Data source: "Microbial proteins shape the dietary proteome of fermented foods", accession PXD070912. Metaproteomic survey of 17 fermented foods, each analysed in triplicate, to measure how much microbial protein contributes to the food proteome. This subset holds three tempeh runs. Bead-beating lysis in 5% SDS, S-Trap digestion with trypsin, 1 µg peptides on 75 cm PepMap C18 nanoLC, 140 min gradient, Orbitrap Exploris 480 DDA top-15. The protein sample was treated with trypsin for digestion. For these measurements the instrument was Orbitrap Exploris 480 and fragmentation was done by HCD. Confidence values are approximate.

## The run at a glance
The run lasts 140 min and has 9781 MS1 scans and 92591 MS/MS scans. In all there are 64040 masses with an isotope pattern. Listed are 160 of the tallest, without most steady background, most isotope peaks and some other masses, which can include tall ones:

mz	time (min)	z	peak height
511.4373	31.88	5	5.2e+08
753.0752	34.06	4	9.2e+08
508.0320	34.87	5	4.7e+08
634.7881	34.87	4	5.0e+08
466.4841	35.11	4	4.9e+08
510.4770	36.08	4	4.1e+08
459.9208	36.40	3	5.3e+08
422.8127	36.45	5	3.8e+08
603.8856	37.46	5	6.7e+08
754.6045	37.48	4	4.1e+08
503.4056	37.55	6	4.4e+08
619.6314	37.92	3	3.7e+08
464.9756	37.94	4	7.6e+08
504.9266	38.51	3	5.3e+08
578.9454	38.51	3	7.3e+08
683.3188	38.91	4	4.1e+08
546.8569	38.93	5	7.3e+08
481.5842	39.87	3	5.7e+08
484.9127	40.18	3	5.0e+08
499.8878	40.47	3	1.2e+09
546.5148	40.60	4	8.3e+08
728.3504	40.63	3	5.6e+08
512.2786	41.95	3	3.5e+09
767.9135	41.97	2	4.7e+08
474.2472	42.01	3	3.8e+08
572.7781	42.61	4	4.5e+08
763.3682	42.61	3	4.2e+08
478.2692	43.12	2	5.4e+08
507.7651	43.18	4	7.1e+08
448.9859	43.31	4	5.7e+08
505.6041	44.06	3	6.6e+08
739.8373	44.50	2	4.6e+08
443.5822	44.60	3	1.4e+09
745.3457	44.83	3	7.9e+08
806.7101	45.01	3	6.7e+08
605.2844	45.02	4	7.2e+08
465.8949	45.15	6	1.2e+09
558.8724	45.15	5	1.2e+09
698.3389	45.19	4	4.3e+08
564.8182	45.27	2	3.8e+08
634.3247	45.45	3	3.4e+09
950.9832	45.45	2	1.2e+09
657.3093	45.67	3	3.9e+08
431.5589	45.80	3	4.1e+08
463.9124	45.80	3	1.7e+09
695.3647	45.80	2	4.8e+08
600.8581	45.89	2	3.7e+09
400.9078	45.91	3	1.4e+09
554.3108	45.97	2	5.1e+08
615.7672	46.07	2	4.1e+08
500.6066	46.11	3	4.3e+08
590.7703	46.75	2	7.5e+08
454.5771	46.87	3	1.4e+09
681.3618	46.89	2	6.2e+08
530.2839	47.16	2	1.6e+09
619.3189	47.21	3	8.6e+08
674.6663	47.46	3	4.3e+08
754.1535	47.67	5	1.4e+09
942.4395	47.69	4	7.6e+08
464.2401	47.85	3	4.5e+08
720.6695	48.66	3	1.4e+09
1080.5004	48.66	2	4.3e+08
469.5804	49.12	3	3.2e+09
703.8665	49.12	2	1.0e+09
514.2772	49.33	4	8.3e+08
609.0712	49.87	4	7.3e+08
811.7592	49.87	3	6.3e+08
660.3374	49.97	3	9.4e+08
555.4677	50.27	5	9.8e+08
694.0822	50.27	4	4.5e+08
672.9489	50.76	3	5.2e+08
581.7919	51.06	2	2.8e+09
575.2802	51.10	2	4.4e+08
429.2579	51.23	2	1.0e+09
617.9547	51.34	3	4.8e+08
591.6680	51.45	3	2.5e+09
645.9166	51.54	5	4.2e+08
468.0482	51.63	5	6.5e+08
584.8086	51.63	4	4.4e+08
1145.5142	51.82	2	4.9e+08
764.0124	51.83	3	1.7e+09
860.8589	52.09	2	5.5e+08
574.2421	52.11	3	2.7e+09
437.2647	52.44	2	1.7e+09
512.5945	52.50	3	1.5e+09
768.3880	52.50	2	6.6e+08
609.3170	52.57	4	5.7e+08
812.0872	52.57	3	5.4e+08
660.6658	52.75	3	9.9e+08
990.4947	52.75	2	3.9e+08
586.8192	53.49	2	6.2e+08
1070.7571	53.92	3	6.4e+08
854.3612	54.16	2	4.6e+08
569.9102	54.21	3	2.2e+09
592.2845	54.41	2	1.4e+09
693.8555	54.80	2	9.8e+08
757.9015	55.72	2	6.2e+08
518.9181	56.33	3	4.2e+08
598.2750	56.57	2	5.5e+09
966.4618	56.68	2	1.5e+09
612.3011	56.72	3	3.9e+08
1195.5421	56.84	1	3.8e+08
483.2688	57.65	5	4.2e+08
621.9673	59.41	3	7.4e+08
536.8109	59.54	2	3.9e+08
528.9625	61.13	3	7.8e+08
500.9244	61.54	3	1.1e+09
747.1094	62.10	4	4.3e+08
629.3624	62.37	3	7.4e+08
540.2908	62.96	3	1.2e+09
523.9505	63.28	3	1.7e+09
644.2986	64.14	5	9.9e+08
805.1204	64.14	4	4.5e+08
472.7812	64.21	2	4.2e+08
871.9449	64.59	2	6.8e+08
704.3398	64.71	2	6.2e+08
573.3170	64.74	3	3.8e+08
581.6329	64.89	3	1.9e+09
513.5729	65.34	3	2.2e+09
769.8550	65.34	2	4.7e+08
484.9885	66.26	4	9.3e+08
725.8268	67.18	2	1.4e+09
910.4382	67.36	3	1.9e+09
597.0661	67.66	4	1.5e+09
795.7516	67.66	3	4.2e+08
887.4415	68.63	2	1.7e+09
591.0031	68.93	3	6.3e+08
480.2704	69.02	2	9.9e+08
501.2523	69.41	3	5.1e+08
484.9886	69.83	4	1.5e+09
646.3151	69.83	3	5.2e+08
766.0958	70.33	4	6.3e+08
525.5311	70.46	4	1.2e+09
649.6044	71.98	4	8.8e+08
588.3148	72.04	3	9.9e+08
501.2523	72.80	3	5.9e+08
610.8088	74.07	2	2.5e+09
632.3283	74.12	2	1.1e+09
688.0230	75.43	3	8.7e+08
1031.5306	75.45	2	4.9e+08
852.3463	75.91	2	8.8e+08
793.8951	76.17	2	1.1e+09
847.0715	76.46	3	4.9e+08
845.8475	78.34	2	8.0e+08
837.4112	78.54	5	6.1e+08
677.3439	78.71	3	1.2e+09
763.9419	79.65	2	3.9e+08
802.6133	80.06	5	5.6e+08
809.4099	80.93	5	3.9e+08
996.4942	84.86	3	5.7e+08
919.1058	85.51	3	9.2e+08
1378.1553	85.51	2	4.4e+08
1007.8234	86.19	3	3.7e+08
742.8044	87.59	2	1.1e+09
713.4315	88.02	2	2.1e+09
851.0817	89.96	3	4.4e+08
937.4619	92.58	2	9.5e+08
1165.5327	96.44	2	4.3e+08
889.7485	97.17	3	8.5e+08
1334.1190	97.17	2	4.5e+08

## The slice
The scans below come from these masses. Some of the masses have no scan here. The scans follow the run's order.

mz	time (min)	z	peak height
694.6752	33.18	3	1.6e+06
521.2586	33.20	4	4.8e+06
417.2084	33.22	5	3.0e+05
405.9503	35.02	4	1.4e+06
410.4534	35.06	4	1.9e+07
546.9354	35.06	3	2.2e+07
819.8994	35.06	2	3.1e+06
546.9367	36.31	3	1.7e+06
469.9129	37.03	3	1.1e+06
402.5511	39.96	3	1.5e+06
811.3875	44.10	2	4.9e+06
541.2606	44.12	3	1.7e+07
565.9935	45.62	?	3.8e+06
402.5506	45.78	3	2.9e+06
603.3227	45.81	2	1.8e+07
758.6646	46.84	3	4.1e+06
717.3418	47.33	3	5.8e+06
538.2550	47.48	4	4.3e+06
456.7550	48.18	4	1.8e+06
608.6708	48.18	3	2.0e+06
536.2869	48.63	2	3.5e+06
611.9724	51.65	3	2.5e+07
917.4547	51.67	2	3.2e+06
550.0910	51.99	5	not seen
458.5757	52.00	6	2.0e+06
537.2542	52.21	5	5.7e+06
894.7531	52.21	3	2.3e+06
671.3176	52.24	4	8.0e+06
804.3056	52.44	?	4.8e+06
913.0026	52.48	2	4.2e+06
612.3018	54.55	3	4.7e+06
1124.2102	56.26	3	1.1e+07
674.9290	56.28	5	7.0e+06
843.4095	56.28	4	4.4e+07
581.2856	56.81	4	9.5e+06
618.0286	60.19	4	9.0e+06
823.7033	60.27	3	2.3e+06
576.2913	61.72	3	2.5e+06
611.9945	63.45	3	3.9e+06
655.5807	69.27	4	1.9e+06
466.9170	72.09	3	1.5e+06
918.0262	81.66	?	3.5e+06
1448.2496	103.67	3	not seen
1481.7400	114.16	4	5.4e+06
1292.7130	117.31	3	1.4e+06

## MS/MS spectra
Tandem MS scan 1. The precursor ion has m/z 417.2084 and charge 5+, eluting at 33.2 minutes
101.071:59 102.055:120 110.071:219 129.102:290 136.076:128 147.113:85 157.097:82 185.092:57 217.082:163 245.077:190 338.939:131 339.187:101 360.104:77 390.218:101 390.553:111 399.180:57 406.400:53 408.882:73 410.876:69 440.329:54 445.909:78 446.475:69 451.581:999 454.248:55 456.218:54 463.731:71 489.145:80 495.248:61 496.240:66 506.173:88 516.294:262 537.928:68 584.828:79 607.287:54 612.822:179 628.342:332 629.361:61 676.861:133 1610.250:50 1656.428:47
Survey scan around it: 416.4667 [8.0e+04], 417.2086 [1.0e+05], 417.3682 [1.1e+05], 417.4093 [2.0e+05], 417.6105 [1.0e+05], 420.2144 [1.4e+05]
Labelled peaks: y_1 (147.113), y_9^2+ (516.294), y_10^2+ (584.828), y_10^3+ (390.218), y_11^2+ (628.342), y_12^2+ (676.861), y_12^3+ (451.581), b_2 (245.077), b_3 (360.104), b_4 (489.145), y_1-H2O (129.102), a_2 (217.082), int(PS-CO) (157.097), int(PS) (185.092), imm. Q (101.071), imm. E (102.055), imm. H (110.071), y_10^3+ 13C (390.553)
Best candidate: DEDEQIPSHPPRRPSHGK, probability 0.90

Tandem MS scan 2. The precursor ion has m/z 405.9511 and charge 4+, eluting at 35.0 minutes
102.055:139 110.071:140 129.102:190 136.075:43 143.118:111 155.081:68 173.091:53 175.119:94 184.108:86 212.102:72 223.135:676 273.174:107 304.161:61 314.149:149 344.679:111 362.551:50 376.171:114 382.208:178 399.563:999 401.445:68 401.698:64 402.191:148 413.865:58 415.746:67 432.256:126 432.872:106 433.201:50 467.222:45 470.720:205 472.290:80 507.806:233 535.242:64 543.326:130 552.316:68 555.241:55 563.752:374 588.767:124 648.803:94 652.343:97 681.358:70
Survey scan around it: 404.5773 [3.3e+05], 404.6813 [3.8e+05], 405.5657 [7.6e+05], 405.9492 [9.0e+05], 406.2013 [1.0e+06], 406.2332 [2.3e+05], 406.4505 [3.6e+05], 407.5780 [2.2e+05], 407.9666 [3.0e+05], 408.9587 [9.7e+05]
Labelled peaks: y_1 (175.119), y_3^2+ (223.135), y_5^2+ (344.679), y_6^2+ (402.191), y_7^2+ (470.720), y_7^3+ (314.149), y_8^2+ (535.242), y_9^2+ (563.752), y_9^3+ (376.171), y_10^3+ (413.865), y_11^2+ (648.803), y_11^3+ (432.872), b_2 (212.102), b_4 (382.208), b_6 (552.316), b_7 (681.358), b_9^2+ (467.222), b_11^2+ (588.767), y_9-NH3^2+ (555.241), a_2 (184.108), parent-H2O^4+ (401.445), parent-NH3^4+ (401.698), imm. E (102.055), imm. H (110.071)
Best candidate: QT(-18.01)LGLGEHDQDNRR, probability 0.85; another sequence or form, probability 0.15

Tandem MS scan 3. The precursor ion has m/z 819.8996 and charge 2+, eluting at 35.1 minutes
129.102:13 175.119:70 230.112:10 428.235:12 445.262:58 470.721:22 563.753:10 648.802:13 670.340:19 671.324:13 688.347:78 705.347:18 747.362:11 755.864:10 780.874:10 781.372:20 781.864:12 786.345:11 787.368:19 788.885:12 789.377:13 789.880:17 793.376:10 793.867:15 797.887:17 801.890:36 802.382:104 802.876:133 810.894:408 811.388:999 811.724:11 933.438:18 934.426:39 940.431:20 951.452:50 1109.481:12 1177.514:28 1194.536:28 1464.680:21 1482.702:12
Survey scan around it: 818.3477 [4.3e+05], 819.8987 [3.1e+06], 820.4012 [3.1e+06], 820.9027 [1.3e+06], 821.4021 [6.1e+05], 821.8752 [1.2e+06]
Compared with scan 2, this peptide measures about 18.01 Da heavier. Recurring here: scan 2's y_1, y_7^2+, y_9^2+ and y_11^2+. Shifted by that mass: that scan's b_2 to 230.112.
Labelled peaks: y_1 (175.119), y_3 (445.262), y_5 (688.347), y_7 (940.431), y_7^2+ (470.721), y_9^2+ (563.753), y_11^2+ (648.802), y_12^2+ (705.347), y_13^2+ (755.864), b_2 (230.112), b_9 (951.452), b_11 (1194.536), b_13 (1464.680), y_3-NH3 (428.235), y_5-H2O (670.340), y_5-NH3 (671.324), y_6-NH3 (786.345), y_13-NH3^2+ (747.362), b_9-H2O (933.438), b_9-NH3 (934.426), b_11-NH3 (1177.514), parent-H2O^2+ (810.894), parent-NH3^2+ (811.388)
Best candidate: QTLGLGEHDQDNRR, probability 0.99

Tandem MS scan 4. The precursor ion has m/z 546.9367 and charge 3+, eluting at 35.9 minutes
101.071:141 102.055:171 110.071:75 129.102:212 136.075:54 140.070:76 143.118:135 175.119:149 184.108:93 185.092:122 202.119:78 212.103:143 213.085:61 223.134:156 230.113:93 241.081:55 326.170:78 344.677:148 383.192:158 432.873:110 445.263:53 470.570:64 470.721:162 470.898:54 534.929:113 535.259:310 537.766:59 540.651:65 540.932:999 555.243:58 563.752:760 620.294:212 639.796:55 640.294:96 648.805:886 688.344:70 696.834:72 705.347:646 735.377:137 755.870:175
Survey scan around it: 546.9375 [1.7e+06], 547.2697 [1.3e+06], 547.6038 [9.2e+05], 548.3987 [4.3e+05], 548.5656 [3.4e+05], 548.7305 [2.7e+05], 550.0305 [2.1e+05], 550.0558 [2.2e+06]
The same neutral mass as scan 3, in a different charge state. Shared peaks include that scan's y_1, y_3, y_5, y_7^2+, y_9^2+, y_11^2+, y_12^2+ and y_13^2+.
Labelled peaks: y_1 (175.119), y_3 (445.263), y_3^2+ (223.134), y_5 (688.344), y_5^2+ (344.677), y_7^2+ (470.721), y_9^2+ (563.752), y_10^2+ (620.294), y_11^2+ (648.805), y_11^3+ (432.873), y_12^2+ (705.347), y_12^3+ (470.570), y_13^2+ (755.870), b_2 (230.113), y_9-NH3^2+ (555.243), y_11-H2O^2+ (639.796), y_11-NH3^2+ (640.294), y_12-NH3^2+ (696.834), b_2-H2O (212.103), b_2-NH3 (213.085), b_3-NH3 (326.170), b_4-NH3 (383.192), a_1 (101.071), a_2 (202.119), parent-H2O^3+ (540.932), imm. E (102.055), imm. H (110.071)
Best candidate: QTLGLGEHDQDNRR, probability 0.99

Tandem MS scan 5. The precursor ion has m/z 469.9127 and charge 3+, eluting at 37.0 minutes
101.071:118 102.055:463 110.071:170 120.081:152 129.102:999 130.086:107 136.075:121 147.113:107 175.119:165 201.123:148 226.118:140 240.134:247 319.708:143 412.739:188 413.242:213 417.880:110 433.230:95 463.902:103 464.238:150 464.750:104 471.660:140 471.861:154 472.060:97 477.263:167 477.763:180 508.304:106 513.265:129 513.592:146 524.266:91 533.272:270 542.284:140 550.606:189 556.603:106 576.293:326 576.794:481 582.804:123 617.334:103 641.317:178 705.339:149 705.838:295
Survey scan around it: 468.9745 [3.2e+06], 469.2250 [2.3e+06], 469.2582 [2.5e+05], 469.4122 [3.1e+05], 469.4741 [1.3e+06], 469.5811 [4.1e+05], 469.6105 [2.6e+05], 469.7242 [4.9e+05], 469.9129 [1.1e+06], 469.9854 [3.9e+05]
Labelled peaks: y_1 (175.119), y_5 (617.334), y_7^2+ (433.230), y_9^2+ (533.272), y_10^2+ (582.804), y_9-H2O^2+ (524.266), b_2-H2O (226.118), parent-NH3^3+ (464.238), imm. Q (101.071), imm. E (102.055), imm. F (120.081)
Best candidate: DKVAETFDQAKR, probability 0.90

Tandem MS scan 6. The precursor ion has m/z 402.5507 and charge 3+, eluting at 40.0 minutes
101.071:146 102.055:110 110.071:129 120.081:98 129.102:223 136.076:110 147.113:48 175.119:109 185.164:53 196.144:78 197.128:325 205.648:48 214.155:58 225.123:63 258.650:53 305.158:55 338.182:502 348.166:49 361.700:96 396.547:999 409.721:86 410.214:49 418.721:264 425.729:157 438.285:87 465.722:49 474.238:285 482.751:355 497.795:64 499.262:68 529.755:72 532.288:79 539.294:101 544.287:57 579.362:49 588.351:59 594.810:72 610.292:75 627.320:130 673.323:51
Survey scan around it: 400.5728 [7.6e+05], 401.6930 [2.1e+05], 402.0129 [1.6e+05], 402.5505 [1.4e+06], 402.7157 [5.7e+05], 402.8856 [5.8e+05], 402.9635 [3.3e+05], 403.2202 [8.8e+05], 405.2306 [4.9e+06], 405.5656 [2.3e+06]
Labelled peaks: y_1 (175.119), y_2 (338.182), y_4^2+ (305.158), y_5^2+ (361.700), y_6^2+ (418.721), y_7^2+ (482.751), y_8^2+ (539.294), y_6-H2O^2+ (409.721), y_7-NH3^2+ (474.238), b_2-NH3 (225.123), b_7-H2O^2+ (425.729), a_1 (101.071), a_2 (214.155), parent-H2O^3+ (396.547), int(NLRD) (499.262), imm. Y (136.076)
Best candidate: QLQNLRDYR, probability 0.99

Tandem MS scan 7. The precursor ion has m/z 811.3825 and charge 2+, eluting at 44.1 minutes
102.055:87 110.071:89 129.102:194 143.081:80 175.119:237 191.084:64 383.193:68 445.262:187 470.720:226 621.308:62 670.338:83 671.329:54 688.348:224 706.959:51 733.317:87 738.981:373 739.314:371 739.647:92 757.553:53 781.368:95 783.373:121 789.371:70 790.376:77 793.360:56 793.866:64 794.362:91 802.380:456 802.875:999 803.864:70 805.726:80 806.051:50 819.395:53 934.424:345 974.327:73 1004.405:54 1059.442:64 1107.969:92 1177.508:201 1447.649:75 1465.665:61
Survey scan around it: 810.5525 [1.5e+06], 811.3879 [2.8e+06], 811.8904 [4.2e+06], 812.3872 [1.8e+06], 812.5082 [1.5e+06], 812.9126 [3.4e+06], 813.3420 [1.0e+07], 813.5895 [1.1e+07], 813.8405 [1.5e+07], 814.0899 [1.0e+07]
Compared with scan 3, this peptide measures about 17.03 Da lighter. Recurring here: that scan's y_1, y_3, y_5 and y_7^2+. Shifted by that mass: that scan's b_9 to 934.424, b_11 to 1177.508, b_13 to 1447.649.
Labelled peaks: y_1 (175.119), y_3 (445.262), y_5 (688.348), y_7^2+ (470.720), b_4 (383.193), b_8 (819.395), b_9 (934.424), b_11 (1177.508), b_13 (1447.649), y_5-H2O (670.338), parent-H2O^2+ (802.380), parent-NH3^2+ (802.875), imm. E (102.055), imm. H (110.071)
Best candidate: (-17.03)-QTLGLGEHDQDNRR, probability 0.90

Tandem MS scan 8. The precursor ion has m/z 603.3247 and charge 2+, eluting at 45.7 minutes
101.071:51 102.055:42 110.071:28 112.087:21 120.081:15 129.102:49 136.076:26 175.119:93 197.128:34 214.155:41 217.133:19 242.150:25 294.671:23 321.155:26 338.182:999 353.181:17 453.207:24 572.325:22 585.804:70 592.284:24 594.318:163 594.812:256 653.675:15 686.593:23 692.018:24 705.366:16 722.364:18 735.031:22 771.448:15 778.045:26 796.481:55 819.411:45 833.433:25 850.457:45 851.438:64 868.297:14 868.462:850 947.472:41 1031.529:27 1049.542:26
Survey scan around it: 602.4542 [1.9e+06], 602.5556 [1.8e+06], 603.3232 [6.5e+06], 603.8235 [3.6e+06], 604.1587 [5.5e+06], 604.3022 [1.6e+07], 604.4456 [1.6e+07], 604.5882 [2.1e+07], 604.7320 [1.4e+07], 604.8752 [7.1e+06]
Labelled peaks: y_1 (175.119), y_2 (338.182), y_3 (453.207), b_2 (242.150), b_7 (868.462), b_8 (1031.529), y_2-NH3 (321.155), y_4-NH3 (592.284), y_5-NH3 (705.366), y_6-NH3 (819.411), y_7-NH3 (947.472), b_3-NH3 (353.181), b_7-H2O (850.457), b_7-NH3 (851.438), a_1 (101.071), a_2 (214.155), parent-H2O^2+ (594.318), parent-NH3^2+ (594.812), imm. R-NH3 (112.087), imm. Y (136.076)
Best candidate: QLQNLRDYR, probability 0.98

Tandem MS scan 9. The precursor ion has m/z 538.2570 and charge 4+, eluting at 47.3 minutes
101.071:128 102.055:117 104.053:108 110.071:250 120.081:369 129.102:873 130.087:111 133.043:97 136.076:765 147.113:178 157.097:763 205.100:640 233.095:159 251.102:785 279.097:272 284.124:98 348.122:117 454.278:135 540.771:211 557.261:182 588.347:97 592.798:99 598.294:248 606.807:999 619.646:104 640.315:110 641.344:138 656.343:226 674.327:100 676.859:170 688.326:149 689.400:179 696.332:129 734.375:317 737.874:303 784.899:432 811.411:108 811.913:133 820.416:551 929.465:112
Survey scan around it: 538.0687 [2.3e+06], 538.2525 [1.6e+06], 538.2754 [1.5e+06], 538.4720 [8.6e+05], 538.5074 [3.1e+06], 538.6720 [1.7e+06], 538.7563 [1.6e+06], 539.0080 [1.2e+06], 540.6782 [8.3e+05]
Labelled peaks: y_1 (147.113), y_11^2+ (641.344), y_12^2+ (676.859), y_13^2+ (734.375), y_14^2+ (784.899), y_15^2+ (820.416), b_2 (233.095), b_3 (348.122), y_1-H2O (129.102), y_1-NH3 (130.087), y_15-H2O^2+ (811.411), a_2 (205.100), imm. Q (101.071), imm. M (104.053), imm. Y (136.076), y_15-H2O^2+ 13C (811.913)
Best candidate: TMDYATDAAQKTKDYATQK, probability 0.90

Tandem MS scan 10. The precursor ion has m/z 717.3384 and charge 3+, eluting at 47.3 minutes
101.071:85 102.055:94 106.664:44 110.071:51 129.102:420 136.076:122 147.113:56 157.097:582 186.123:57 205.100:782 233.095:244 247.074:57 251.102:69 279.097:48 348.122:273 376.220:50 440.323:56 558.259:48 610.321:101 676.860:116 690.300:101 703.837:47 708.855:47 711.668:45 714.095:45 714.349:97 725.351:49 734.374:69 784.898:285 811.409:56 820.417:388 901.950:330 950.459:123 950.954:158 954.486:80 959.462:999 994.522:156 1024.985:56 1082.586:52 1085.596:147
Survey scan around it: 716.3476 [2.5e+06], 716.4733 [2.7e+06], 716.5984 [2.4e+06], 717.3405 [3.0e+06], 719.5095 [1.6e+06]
The same neutral mass as scan 9, at another charge and at about the same time. The peaks in common include that scan's b_2, b_3, y_1, y_12^2+, y_13^2+, y_14^2+ and y_15^2+.
Labelled peaks: y_1 (147.113), y_3 (376.220), y_5 (610.321), y_6 (725.351), y_8 (954.486), y_9 (1082.586), y_12^2+ (676.860), y_13^2+ (734.374), y_14^2+ (784.898), y_15^2+ (820.417), y_16^2+ (901.950), y_17^2+ (959.462), y_18^2+ (1024.985), b_2 (233.095), b_3 (348.122), y_1-H2O (129.102), y_15-H2O^2+ (811.409), y_17-H2O^2+ (950.459), y_17-NH3^2+ (950.954), a_2 (205.100), parent-NH3^3+ (711.668), int(MD) (247.074), int(DY-CO) (251.102), int(DY) (279.097), imm. Q (101.071), imm. Y (136.076)
Best candidate: TMDYATDAAQKTKDYATQK, probability 0.99

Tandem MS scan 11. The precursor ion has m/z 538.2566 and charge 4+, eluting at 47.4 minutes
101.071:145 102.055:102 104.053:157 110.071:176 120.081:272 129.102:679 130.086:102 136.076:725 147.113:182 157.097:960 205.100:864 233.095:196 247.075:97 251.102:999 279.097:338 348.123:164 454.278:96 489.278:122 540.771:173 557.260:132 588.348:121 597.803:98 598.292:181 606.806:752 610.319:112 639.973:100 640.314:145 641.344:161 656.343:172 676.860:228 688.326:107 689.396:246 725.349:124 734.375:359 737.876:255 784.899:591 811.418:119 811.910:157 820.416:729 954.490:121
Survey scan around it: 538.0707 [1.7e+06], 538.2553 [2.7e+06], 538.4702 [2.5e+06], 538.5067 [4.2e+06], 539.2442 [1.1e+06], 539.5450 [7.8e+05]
The same precursor as scan 9 and at about the same time. The peaks in common include scan 9's b_2, b_3, y_1, y_11^2+, y_12^2+, y_13^2+, y_14^2+ and y_15^2+.
Labelled peaks: y_1 (147.113), y_5 (610.319), y_6 (725.349), y_8 (954.490), y_11^2+ (641.344), y_12^2+ (676.860), y_13^2+ (734.375), y_14^2+ (784.899), y_15^2+ (820.416), y_17^3+ (639.973), b_2 (233.095), b_3 (348.123), y_1-H2O (129.102), y_1-NH3 (130.086), y_15-H2O^2+ (811.418), y_15-NH3^2+ (811.910), a_2 (205.100), int(MD) (247.075), int(DY-CO) (251.102), int(DY) (279.097), imm. Q (101.071), imm. M (104.053), imm. Y (136.076), y_17^3+ 13C (640.314)
Best candidate: TMDYATDAAQKTKDYATQK, probability 0.99

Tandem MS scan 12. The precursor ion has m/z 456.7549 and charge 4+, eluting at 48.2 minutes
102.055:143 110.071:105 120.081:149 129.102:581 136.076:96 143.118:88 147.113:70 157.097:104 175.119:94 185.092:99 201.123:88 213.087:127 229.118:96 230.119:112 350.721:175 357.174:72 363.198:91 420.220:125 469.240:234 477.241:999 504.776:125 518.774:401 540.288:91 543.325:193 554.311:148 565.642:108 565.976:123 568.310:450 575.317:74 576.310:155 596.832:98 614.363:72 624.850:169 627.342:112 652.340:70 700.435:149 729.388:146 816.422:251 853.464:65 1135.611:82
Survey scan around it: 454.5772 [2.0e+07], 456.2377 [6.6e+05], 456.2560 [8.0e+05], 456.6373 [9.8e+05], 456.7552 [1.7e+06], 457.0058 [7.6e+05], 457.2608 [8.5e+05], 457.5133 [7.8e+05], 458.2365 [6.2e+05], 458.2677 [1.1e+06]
Labelled peaks: y_1 (175.119), y_3 (363.198), y_4 (420.220), y_5 (477.241), y_6 (576.310), b_2 (229.118), b_8^2+ (469.240), b_9^2+ (518.774), b_10 (1135.611), b_10^2+ (568.310), b_11^2+ (624.850), y_5-H2O^2+ (230.119), a_2 (201.123), int(VG-CO) (129.102), int(VG) (157.097), imm. E (102.055), imm. H (110.071)
Best candidate: IDKSQVHEVVLVGGSTR, probability 0.99

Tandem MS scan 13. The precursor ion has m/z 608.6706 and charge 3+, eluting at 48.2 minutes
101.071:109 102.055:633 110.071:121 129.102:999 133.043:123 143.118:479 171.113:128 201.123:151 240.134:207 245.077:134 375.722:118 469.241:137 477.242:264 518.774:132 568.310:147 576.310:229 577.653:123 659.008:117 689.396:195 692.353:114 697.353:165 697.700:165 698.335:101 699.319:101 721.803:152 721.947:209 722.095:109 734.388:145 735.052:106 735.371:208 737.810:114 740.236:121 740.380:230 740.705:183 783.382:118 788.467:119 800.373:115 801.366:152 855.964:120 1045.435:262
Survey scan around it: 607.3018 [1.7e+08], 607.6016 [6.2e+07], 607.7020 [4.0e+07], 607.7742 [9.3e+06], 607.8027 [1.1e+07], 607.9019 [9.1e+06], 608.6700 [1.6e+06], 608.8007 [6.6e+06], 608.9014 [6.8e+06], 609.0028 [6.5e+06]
Same neutral mass as scan 12, at another charge and at about the same time. Recurring here: that scan's b_8^2+, b_9^2+, b_10^2+, y_5 and y_6.
Labelled peaks: y_5 (477.242), y_6 (576.310), y_7 (689.396), y_8 (788.467), y_16^2+ (855.964), b_8^2+ (469.241), b_9^2+ (518.774), b_10^2+ (568.310), a_2 (201.123), imm. Q (101.071), imm. E (102.055), imm. H (110.071)
Best candidate: IDKSQVHEVVLVGGSTR, probability 0.90

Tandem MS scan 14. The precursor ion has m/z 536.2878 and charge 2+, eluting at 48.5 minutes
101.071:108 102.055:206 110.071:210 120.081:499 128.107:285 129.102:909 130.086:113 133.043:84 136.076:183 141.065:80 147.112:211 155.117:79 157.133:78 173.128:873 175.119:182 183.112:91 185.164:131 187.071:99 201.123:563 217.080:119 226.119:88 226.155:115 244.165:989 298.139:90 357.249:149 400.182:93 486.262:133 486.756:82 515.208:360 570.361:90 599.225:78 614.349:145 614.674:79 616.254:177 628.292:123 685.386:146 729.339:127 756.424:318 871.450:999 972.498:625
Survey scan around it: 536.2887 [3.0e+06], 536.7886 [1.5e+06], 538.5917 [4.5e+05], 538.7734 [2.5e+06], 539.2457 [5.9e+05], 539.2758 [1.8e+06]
Labelled peaks: y_1 (147.112), y_2 (244.165), y_3 (357.249), y_5 (570.361), y_6 (685.386), y_7 (756.424), y_8 (871.450), y_9 (972.498), y_9^2+ (486.756), b_2 (201.123), b_6 (616.254), y_1-H2O (129.102), y_1-NH3 (130.086), y_2-H2O (226.155), b_2-H2O (183.112), b_3-H2O (298.139), b_6-NH3 (599.225), a_2 (173.128), int(DA) (187.071), int(TD) (217.080), int(ADNV) (400.182)
Best candidate: VTDADNVIPK, probability 0.99

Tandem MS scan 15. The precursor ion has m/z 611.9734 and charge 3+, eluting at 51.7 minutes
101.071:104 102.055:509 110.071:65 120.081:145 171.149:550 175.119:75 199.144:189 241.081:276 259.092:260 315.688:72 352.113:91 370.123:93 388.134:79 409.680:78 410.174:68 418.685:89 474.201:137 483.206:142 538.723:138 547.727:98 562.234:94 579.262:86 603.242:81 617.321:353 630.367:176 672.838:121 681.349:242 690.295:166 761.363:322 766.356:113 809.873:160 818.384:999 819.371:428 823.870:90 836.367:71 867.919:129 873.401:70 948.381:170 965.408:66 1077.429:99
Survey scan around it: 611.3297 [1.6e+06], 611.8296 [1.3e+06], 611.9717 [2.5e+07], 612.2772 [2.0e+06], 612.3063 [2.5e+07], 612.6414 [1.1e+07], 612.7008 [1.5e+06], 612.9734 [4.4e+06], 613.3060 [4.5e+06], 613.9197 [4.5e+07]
Labelled peaks: y_1 (175.119), y_5 (630.367), y_5^2+ (315.688), y_11^2+ (617.321), y_12^2+ (681.349), y_13^2+ (761.363), y_14^2+ (818.384), y_15^2+ (867.919), b_2 (199.144), y_12-NH3^2+ (672.838), y_14-NH3^2+ (809.873), a_2 (171.149), imm. Q (101.071), imm. E (102.055), imm. F (120.081)
Best candidate: VVNC(+57.02)QGNAVFDGELRR, probability 0.90

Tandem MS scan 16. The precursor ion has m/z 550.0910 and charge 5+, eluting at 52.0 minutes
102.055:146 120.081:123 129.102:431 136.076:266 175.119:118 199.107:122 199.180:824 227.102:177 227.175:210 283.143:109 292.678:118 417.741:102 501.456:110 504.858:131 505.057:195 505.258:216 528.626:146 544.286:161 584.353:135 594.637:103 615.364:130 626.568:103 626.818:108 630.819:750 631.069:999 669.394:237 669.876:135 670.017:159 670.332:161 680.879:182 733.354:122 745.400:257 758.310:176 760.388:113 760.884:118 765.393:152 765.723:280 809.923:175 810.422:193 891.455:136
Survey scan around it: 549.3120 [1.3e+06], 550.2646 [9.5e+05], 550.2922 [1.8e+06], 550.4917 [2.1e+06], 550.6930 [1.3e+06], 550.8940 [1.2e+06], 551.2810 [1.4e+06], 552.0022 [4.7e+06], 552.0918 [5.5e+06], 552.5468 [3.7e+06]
Labelled peaks: y_1 (175.119), y_10^2+ (615.364), y_11^2+ (680.879), y_12^2+ (745.400), y_13^2+ (809.923), y_14^2+ (891.455), y_14^3+ (594.637), y_19^3+ (765.393), y_21^5+ (504.858), b_2 (227.175), a_2 (199.180), imm. E (102.055), imm. Y (136.076), y_21^5+ 13C (505.057), y_21^5+ 13C2 (505.258), y_19^3+ 13C (765.723), y_13^2+ 13C (810.422)
Best candidate: LLPEKGTPEYEEMVKSHQKAYLR, probability 0.90

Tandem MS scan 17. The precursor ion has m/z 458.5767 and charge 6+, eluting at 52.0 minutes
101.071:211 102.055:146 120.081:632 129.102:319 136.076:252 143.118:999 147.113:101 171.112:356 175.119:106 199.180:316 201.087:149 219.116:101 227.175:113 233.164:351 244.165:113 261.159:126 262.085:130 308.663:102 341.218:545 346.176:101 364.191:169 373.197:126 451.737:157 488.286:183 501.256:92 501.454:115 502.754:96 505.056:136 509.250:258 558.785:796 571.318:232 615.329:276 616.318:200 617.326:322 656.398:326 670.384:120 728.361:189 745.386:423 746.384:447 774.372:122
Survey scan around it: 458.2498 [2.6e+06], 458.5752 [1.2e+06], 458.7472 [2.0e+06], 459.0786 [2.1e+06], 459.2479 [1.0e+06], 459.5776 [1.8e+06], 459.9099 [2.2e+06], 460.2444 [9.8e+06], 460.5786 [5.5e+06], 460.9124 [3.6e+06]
The same neutral mass as scan 16, at another charge and at about the same time. Shared peaks include that scan's b_2, y_1 and y_12^2+.
Labelled peaks: y_1 (175.119), y_12^2+ (745.386), b_2 (227.175), a_2 (199.180), imm. Q (101.071), imm. E (102.055), imm. Y (136.076)
Best candidate: LLPEKGTPEYEEMVKSHQKAYLR, probability 0.60; another sequence or form, probability 0.40

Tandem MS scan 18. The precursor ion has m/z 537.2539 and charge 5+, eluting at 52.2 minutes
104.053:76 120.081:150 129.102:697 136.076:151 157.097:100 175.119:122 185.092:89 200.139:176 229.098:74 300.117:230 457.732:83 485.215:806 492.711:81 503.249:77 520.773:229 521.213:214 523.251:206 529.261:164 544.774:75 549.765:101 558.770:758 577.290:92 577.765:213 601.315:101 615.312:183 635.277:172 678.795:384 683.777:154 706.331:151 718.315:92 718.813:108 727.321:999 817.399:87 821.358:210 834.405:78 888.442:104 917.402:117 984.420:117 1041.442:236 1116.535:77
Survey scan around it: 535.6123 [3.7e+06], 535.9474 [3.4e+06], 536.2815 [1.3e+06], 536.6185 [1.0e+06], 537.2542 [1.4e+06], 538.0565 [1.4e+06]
Labelled peaks: y_1 (175.119), y_4 (577.290), y_5 (706.331), y_6 (821.358), y_7 (984.420), y_7^2+ (492.711), y_8 (1041.442), y_9^2+ (577.765), y_10^2+ (635.277), y_11^2+ (678.795), y_12^2+ (727.321), y_12^3+ (485.215), b_2 (200.139), b_5 (503.249), b_8 (817.399), b_9^2+ (457.732), b_10^2+ (523.251), b_11 (1116.535), b_11^2+ (558.770), b_12^2+ (615.312), y_12-H2O^2+ (718.315), y_12-NH3^2+ (718.813), b_11-H2O^2+ (549.765), int(PS-CO) (157.097), int(PS) (185.092), int(PM) (229.098), int(PSD) (300.117), imm. M (104.053), imm. Y (136.076)
Best candidate: AKTSDAKDPMAIPSDLGYDENC(+57.02)KR, probability 0.99

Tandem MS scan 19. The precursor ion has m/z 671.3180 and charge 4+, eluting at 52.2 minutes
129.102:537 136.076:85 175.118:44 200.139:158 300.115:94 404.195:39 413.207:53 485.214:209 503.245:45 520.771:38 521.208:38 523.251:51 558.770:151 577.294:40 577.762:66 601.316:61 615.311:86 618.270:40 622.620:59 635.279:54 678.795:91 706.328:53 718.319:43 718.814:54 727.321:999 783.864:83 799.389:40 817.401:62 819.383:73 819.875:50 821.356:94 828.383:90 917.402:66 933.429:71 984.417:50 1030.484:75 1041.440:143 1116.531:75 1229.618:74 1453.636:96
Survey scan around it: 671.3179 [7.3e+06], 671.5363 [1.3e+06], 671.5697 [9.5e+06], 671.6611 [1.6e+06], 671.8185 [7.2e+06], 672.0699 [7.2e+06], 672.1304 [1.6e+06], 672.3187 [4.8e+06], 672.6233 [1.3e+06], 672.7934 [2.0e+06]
Same neutral mass as scan 18, at another charge and at about the same time. Shared peaks include that scan's y_6, y_7, y_8, y_9^2+, y_10^2+, y_11^2+, y_12^2+ and y_12^3+.
Labelled peaks: y_1 (175.118), y_5 (706.328), y_6 (821.356), y_7 (984.417), y_8 (1041.440), y_9^2+ (577.762), y_10^2+ (635.279), y_11^2+ (678.795), y_12 (1453.636), y_12^2+ (727.321), y_12^3+ (485.214), y_13^2+ (783.864), y_14^2+ (819.383), y_16^2+ (933.429), y_16^3+ (622.620), y_22^3+ (828.383), b_2 (200.139), b_5 (503.245), b_8 (817.401), b_10^2+ (523.251), b_11 (1116.531), b_11^2+ (558.770), b_12 (1229.618), b_12^2+ (615.311), y_12-H2O^2+ (718.319), y_12-NH3^2+ (718.814), b_8-H2O (799.389), imm. Y (136.076)
Best candidate: AKTSDAKDPMAIPSDLGYDENC(+57.02)KR, probability 0.99

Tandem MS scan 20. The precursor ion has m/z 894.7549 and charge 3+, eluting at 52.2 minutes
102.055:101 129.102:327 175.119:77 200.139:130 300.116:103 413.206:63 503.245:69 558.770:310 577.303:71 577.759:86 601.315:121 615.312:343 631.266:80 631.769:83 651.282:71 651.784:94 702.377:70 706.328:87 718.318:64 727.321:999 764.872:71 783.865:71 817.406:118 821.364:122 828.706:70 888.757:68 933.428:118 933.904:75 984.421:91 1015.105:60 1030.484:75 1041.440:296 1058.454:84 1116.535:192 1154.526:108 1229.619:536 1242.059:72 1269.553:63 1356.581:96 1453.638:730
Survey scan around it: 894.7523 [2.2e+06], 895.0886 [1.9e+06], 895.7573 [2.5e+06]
The same neutral mass as scan 19, at another charge and at about the same time. The peaks in common include scan 19's y_5, y_6, y_7, y_8, y_12, y_12^2+, y_13^2+ and y_16^2+.
Labelled peaks: y_1 (175.119), y_5 (706.328), y_6 (821.364), y_7 (984.421), y_8 (1041.440), y_9 (1154.526), y_10 (1269.553), y_11 (1356.581), y_12 (1453.638), y_12^2+ (727.321), y_13^2+ (783.865), y_16^2+ (933.428), y_22^2+ (1242.059), b_2 (200.139), b_5 (503.245), b_7 (702.377), b_8 (817.406), b_11 (1116.535), b_11^2+ (558.770), b_12 (1229.619), b_12^2+ (615.312), b_15^2+ (764.872), y_12-H2O^2+ (718.318), parent-H2O^3+ (888.757), int(IPSD) (413.206), imm. E (102.055)
Best candidate: AKTSDAKDPMAIPSDLGYDENC(+57.02)KR, probability 0.99

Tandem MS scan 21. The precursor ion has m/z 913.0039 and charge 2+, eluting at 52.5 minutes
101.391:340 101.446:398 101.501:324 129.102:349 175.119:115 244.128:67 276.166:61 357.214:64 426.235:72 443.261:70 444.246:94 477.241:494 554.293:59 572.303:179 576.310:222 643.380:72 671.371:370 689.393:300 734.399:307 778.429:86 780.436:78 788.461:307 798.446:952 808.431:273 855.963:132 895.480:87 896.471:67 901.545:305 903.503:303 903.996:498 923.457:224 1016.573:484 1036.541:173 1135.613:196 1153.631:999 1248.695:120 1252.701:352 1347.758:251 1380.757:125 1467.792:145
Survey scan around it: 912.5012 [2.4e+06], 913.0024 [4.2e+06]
Labelled peaks: y_1 (175.119), y_2 (276.166), y_5 (477.241), y_6 (576.310), y_7 (689.393), y_8 (788.461), y_10 (1016.573), y_11 (1153.631), y_12 (1252.701), y_13 (1380.757), y_14 (1467.792), y_14^2+ (734.399), y_15^2+ (798.446), y_16^2+ (855.963), b_3 (357.214), b_4 (444.246), b_5 (572.303), b_6 (671.371), b_7 (808.431), b_9 (1036.541), b_10 (1135.613), b_11 (1248.695), b_12 (1347.758), b_4-H2O (426.235), b_5-H2O (554.293), a_6 (643.380), a_7 (780.436), parent-H2O^2+ (903.503), parent-NH3^2+ (903.996), int(DK) (244.128), int(KSQV) (443.261)
Best candidate: IDKSQVHEVVLVGGSTR via the M+1 peak, probability 0.99

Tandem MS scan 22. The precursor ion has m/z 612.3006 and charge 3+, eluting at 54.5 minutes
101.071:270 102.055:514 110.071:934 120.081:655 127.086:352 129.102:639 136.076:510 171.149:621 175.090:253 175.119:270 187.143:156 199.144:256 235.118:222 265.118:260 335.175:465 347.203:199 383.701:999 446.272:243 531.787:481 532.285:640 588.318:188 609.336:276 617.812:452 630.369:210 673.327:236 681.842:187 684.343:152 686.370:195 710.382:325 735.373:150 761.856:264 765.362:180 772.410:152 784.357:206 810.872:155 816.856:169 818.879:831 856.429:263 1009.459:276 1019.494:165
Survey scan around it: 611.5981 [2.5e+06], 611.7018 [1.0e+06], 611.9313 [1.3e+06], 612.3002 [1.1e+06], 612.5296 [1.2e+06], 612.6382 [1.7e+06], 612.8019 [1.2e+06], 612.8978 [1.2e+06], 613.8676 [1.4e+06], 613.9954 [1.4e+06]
Relative to scan 15, this peptide measures about 0.98 Da heavier. Shared peaks include scan 15's b_2, y_1 and y_5. Shifted by that mass, divided by the ion's charge: that scan's y_11^2+ to 617.812, y_12^2+ to 681.842, y_13^2+ to 761.856, y_14^2+ to 818.879.
Labelled peaks: y_1 (175.119), y_5 (630.369), y_9^2+ (531.787), y_11^2+ (617.812), y_12^2+ (681.842), y_13^2+ (761.856), y_14^2+ (818.879), b_2 (199.144), y_12-NH3^2+ (673.327), a_2 (171.149), imm. Q (101.071), imm. E (102.055), imm. F (120.081), y_9^2+ 13C (532.285)
Best candidate: VVNC(+57.02)QGN(+0.98)AVFDGELRR, probability 0.85; another sequence or form, probability 0.15

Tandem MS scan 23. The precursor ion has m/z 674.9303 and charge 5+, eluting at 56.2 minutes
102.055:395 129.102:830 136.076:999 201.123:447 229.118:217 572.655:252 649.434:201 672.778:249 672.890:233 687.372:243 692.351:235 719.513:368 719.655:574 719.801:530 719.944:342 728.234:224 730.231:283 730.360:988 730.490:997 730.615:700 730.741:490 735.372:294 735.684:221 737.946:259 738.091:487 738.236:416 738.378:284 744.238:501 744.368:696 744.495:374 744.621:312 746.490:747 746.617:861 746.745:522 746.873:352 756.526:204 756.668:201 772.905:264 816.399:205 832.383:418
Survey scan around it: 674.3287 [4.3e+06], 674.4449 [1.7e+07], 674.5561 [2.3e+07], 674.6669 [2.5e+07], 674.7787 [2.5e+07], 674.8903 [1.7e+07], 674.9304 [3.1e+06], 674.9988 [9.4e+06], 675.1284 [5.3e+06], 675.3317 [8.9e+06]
Labelled peaks: y_13^2+ (687.372), y_15^2+ (772.905), b_14^2+ (832.383), y_1-H2O (129.102), y_4-NH3^2+ (201.123), imm. E (102.055), imm. Y (136.076)
Best candidate: KVDEYGNVERQTDEYGNPVHATSVTYVATK, probability 0.60; another sequence or form, probability 0.40

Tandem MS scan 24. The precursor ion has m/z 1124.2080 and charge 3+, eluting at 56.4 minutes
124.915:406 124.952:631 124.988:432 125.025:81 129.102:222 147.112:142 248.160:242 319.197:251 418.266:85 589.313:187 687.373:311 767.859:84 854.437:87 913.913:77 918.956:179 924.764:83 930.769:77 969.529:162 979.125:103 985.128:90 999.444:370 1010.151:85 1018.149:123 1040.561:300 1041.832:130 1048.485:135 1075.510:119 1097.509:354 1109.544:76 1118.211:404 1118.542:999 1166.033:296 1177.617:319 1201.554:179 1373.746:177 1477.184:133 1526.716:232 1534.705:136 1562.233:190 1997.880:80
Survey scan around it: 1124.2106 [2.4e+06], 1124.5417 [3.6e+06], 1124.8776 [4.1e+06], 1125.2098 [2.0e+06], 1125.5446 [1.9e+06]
Labelled peaks: y_1 (147.112), y_2 (248.160), y_3 (319.197), y_4 (418.266), y_9 (969.529), y_10 (1040.561), y_11 (1177.617), y_11^2+ (589.313), y_13 (1373.746), y_13^2+ (687.373), y_16^2+ (854.437), y_17^2+ (918.956), y_27^3+ (1010.151), y_28^3+ (1048.485), b_13 (1534.705), b_13^2+ (767.859), b_15^2+ (913.913), b_17 (1997.880), b_17^2+ (999.444), b_19^2+ (1097.509), b_20^2+ (1166.033), b_21^2+ (1201.554), b_26^2+ (1477.184), b_27^2+ (1526.716), b_28^2+ (1562.233), y_1-H2O (129.102), parent-H2O^3+ (1118.211), parent-NH3^3+ (1118.542)
Best candidate: KVDEYGNVERQTDEYGNPVHATSVTYVATK, probability 0.90

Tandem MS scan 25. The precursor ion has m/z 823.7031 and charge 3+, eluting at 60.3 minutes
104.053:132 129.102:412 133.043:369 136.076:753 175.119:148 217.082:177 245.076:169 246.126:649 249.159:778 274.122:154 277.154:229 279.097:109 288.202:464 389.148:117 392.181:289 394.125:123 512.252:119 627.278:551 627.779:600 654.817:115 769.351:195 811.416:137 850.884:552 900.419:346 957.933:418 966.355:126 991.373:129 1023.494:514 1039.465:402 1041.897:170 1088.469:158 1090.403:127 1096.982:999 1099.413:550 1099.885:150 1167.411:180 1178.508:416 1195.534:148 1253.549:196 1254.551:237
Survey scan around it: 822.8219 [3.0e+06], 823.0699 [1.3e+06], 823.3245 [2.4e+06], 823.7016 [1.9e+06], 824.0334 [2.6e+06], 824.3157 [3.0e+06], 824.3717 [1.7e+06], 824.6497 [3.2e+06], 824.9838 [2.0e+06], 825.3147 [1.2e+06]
Labelled peaks: y_1 (175.119), y_7 (811.416), y_9 (1023.494), y_9^2+ (512.252), y_11 (1195.534), y_12^2+ (654.817), y_15^2+ (850.884), y_16^2+ (900.419), y_17^2+ (957.933), y_18^2+ (1039.465), y_19^2+ (1096.982), y_20^2+ (1178.508), b_2 (277.154), b_3 (392.181), y_19-NH3^2+ (1088.469), a_2 (249.159), int(YD) (279.097), int(DYD) (394.125), imm. Y (136.076)
Best candidate: IYDYDVYNDLGDPDKGENHAR, probability 0.99

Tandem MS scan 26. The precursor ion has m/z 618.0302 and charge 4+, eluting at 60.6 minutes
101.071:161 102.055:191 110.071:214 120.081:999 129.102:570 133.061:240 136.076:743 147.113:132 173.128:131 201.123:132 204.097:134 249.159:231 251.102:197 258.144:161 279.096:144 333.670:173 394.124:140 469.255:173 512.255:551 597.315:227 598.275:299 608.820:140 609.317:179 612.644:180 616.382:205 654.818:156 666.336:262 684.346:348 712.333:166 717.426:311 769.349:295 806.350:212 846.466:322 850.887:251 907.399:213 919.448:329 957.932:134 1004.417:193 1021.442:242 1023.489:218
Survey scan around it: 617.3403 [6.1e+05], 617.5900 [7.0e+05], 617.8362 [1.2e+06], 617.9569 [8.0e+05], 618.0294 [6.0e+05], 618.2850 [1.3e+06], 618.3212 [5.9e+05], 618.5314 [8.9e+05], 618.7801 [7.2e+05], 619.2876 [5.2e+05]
The same neutral mass as scan 25, at another charge and at about the same time. Shared peaks include that scan's y_9, y_9^2+, y_12^2+, y_15^2+ and y_17^2+.
Labelled peaks: y_9 (1023.489), y_9^2+ (512.255), y_11^2+ (598.275), y_12^2+ (654.818), y_13^2+ (712.333), y_15^2+ (850.887), y_17^2+ (957.932), b_6 (769.349), a_2 (249.159), int(DYD) (394.124), imm. E (102.055), imm. H (110.071), imm. Y (136.076)
Best candidate: IYDYDVYNDLGDPDKGENHAR, probability 0.90

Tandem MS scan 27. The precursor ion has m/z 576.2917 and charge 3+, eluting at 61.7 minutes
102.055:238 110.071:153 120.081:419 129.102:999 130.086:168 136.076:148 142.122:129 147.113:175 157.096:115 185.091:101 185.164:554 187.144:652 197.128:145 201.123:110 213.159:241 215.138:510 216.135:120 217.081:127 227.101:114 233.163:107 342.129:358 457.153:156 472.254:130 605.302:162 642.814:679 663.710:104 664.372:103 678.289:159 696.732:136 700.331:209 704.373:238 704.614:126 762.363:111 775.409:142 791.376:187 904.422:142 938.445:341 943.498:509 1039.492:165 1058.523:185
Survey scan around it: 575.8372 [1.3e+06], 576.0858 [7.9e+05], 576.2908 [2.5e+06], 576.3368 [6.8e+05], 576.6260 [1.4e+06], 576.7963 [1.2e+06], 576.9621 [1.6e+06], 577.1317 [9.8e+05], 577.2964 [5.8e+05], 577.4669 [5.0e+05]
Labelled peaks: y_1 (147.113), y_5 (605.302), y_6 (704.373), y_7 (775.409), y_9 (943.498), y_9^2+ (472.254), y_10 (1058.523), y_12^2+ (642.814), y_13^2+ (700.331), b_2 (215.138), y_1-H2O (129.102), y_1-NH3 (130.086), y_2-NH3 (201.123), b_2-H2O (197.128), a_2 (187.144), int(PE) (227.101), int(DPE) (342.129), int(DPED) (457.153), imm. E (102.055), imm. H (110.071), imm. Y (136.076)
Best candidate: ITIDPEDPAAVSHYAK, probability 0.99

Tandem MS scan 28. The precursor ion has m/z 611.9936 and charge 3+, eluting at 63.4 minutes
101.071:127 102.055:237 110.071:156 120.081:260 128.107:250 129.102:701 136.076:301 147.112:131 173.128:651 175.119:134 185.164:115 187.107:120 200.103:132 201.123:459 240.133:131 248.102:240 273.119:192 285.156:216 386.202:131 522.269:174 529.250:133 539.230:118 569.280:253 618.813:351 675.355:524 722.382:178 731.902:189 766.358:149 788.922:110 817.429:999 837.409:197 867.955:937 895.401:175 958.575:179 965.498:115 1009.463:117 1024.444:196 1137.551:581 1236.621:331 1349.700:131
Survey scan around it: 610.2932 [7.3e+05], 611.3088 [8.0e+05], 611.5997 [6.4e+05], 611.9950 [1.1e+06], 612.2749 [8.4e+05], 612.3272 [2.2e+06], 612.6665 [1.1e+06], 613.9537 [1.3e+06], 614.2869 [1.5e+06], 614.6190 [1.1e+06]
Labelled peaks: y_1 (175.119), y_4 (522.269), y_6 (722.382), y_7 (837.409), y_8 (965.498), y_10 (1137.551), y_10^2+ (569.280), y_11 (1236.621), y_11^2+ (618.813), y_12 (1349.700), y_12^2+ (675.355), y_13^2+ (731.902), y_14^2+ (788.922), y_15^2+ (817.429), y_16^2+ (867.955), b_2 (201.123), b_3-H2O (240.133), a_2 (173.128), int(TGN) (273.119), int(GNI) (285.156), int(TGNI) (386.202), imm. Y (136.076)
Best candidate: VTGNILVGDKDSLSYPR, probability 0.99

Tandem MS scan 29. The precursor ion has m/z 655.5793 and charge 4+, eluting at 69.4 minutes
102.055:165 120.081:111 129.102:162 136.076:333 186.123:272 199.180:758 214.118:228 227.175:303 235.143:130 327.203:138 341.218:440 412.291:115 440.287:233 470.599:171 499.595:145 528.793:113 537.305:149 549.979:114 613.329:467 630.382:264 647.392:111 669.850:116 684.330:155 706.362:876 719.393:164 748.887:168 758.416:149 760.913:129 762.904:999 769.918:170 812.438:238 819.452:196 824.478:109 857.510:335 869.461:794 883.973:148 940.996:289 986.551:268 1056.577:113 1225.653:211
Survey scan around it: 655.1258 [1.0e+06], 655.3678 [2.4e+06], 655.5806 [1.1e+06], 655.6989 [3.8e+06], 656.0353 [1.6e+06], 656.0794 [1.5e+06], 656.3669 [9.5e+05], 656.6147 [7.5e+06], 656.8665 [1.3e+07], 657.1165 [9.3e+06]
Labelled peaks: y_9 (1056.577), y_9^2+ (528.793), y_13^2+ (748.887), y_13^3+ (499.595), a_2 (235.143), imm. E (102.055), imm. Y (136.076)
Best candidate: VYPLDAVYDSPEDVPEDVKANKR, probability 0.60; another sequence or form, probability 0.40

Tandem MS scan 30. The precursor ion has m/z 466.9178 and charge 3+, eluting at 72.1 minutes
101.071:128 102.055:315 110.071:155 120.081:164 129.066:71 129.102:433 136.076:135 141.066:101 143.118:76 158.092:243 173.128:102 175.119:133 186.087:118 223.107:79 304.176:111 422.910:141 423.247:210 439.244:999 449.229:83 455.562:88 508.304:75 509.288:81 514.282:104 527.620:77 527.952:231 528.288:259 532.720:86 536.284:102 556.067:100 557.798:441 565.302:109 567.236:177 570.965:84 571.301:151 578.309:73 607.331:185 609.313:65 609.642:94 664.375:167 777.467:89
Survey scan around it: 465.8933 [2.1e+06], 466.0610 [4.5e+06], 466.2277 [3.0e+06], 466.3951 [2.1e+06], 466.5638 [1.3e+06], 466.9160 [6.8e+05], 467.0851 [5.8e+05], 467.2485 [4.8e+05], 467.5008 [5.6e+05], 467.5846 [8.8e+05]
Labelled peaks: y_1 (175.119), y_4 (536.284), y_5 (664.375), y_6 (777.467), y_8^2+ (514.282), y_9^2+ (557.798), y_10^2+ (607.331), b_2 (186.087), y_2-H2O (304.176), a_2 (158.092), imm. F (120.081), imm. Y (136.076)
Best candidate: NAVSSYIKDVFR, probability 0.99

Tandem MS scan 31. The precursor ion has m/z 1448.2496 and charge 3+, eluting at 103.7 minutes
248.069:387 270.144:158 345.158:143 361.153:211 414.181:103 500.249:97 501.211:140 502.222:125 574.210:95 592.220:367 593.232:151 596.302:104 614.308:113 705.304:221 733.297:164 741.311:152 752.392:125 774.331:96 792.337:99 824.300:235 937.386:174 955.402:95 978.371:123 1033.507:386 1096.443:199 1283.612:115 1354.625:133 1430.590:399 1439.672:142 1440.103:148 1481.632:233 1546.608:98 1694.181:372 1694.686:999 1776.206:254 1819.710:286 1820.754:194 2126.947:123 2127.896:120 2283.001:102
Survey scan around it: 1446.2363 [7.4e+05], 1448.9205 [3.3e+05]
Labelled peaks: y_9 (1096.443), y_12 (1481.632), y_12^2+ (741.311), y_27^2+ (1694.686), y_28^2+ (1776.206), y_29^2+ (1819.710), b_2 (248.069), b_3 (361.153), b_5 (592.220), b_6 (705.304), b_7 (792.337), b_8 (955.402), b_5-H2O (574.210), b_7-H2O (774.331), b_8-H2O (937.386), int(IC(+57.02)A) (345.158)
Best candidate: SC(+57.02)IC(+57.02)ALSYPAQ(+0.98)C(+57.02)FC(+57.02)VDITDFC(+57.02)YEPC(+57.02)KPSEDDKENY, probability 0.30; another sequence or form, probability 0.70

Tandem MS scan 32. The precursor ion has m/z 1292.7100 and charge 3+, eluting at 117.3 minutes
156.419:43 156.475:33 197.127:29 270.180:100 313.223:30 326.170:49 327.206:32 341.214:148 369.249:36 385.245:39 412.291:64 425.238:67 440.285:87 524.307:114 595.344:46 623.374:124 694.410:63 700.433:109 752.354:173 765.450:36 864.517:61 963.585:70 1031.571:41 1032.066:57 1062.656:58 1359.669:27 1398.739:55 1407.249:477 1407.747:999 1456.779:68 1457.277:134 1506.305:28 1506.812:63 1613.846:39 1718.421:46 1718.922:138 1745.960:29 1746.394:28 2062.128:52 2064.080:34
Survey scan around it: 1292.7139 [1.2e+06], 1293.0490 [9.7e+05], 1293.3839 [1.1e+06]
Labelled peaks: y_6 (700.433), y_18 (2062.128), y_18^2+ (1031.571), y_26^2+ (1407.747), y_27^2+ (1457.277), y_28^2+ (1506.812), y_30^2+ (1613.846), y_32^2+ (1718.922), b_3 (270.180), b_4 (369.249), b_5 (440.285), b_8 (765.450), b_9 (864.517), b_10 (963.585), b_11 (1062.656), y_26-H2O^2+ (1398.739), a_5 (412.291), int(VP) (197.127), int(PID) (326.170), int(PIDV) (425.238), int(PIDVV) (524.307), int(PIDVVV) (623.374), y_18^2+ 13C (1032.066)
Best candidate: VGLVAPIDVVVPPGN(+0.98)TGLDPSQTSFFQVLNIPTKINK, probability 0.70; another sequence or form, probability 0.30

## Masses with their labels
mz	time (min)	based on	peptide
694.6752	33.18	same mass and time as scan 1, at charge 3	DEDEQIPSHPPRRPSHGK
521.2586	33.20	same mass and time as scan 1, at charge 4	DEDEQIPSHPPRRPSHGK
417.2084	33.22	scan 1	DEDEQIPSHPPRRPSHGK
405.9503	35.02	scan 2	QT(-18.01)LGLGEHDQDNRR
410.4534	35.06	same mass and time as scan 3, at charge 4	QTLGLGEHDQDNRR
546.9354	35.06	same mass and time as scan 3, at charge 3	QTLGLGEHDQDNRR
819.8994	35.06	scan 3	QTLGLGEHDQDNRR
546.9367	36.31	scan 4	QTLGLGEHDQDNRR
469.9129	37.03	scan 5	DKVAETFDQAKR
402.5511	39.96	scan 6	QLQNLRDYR
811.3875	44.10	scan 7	(-17.03)-QTLGLGEHDQDNRR
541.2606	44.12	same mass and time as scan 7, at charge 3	(-17.03)-QTLGLGEHDQDNRR
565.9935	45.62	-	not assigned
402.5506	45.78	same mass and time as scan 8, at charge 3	QLQNLRDYR
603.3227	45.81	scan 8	QLQNLRDYR
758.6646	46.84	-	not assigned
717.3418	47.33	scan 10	TMDYATDAAQKTKDYATQK
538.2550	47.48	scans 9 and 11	TMDYATDAAQKTKDYATQK
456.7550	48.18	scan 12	IDKSQVHEVVLVGGSTR
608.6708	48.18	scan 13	IDKSQVHEVVLVGGSTR
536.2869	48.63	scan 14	VTDADNVIPK
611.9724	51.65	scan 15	VVNC(+57.02)QGNAVFDGELRR
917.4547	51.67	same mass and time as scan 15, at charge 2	VVNC(+57.02)QGNAVFDGELRR
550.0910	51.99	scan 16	LLPEKGTPEYEEMVKSHQKAYLR
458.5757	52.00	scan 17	LLPEKGTPEYEEMVKSHQKAYLR (uncertain)
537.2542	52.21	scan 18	AKTSDAKDPMAIPSDLGYDENC(+57.02)KR
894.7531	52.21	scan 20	AKTSDAKDPMAIPSDLGYDENC(+57.02)KR
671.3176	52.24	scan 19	AKTSDAKDPMAIPSDLGYDENC(+57.02)KR
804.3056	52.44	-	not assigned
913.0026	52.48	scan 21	IDKSQVHEVVLVGGSTR via the M+1 peak
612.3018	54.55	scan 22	VVNC(+57.02)QGN(+0.98)AVFDGELRR
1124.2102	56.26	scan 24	KVDEYGNVERQTDEYGNPVHATSVTYVATK
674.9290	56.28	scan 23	KVDEYGNVERQTDEYGNPVHATSVTYVATK (uncertain)
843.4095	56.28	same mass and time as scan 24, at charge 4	KVDEYGNVERQTDEYGNPVHATSVTYVATK
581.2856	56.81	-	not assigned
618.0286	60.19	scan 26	IYDYDVYNDLGDPDKGENHAR
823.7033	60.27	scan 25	IYDYDVYNDLGDPDKGENHAR
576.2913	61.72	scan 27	ITIDPEDPAAVSHYAK
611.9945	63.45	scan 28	VTGNILVGDKDSLSYPR
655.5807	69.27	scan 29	VYPLDAVYDSPEDVPEDVKANKR (uncertain)
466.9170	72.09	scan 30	NAVSSYIKDVFR
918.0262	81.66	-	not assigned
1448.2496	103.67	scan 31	SC(+57.02)IC(+57.02)ALSYPAQ(+0.98)C(+57.02)FC(+57.02)VDITDFC(+57.02)YEPC(+57.02)KPSEDDKENY (only a guess)
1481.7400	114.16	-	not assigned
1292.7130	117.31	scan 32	VGLVAPIDVVVPPGN(+0.98)TGLDPSQTSFFQVLNIPTKINK (uncertain)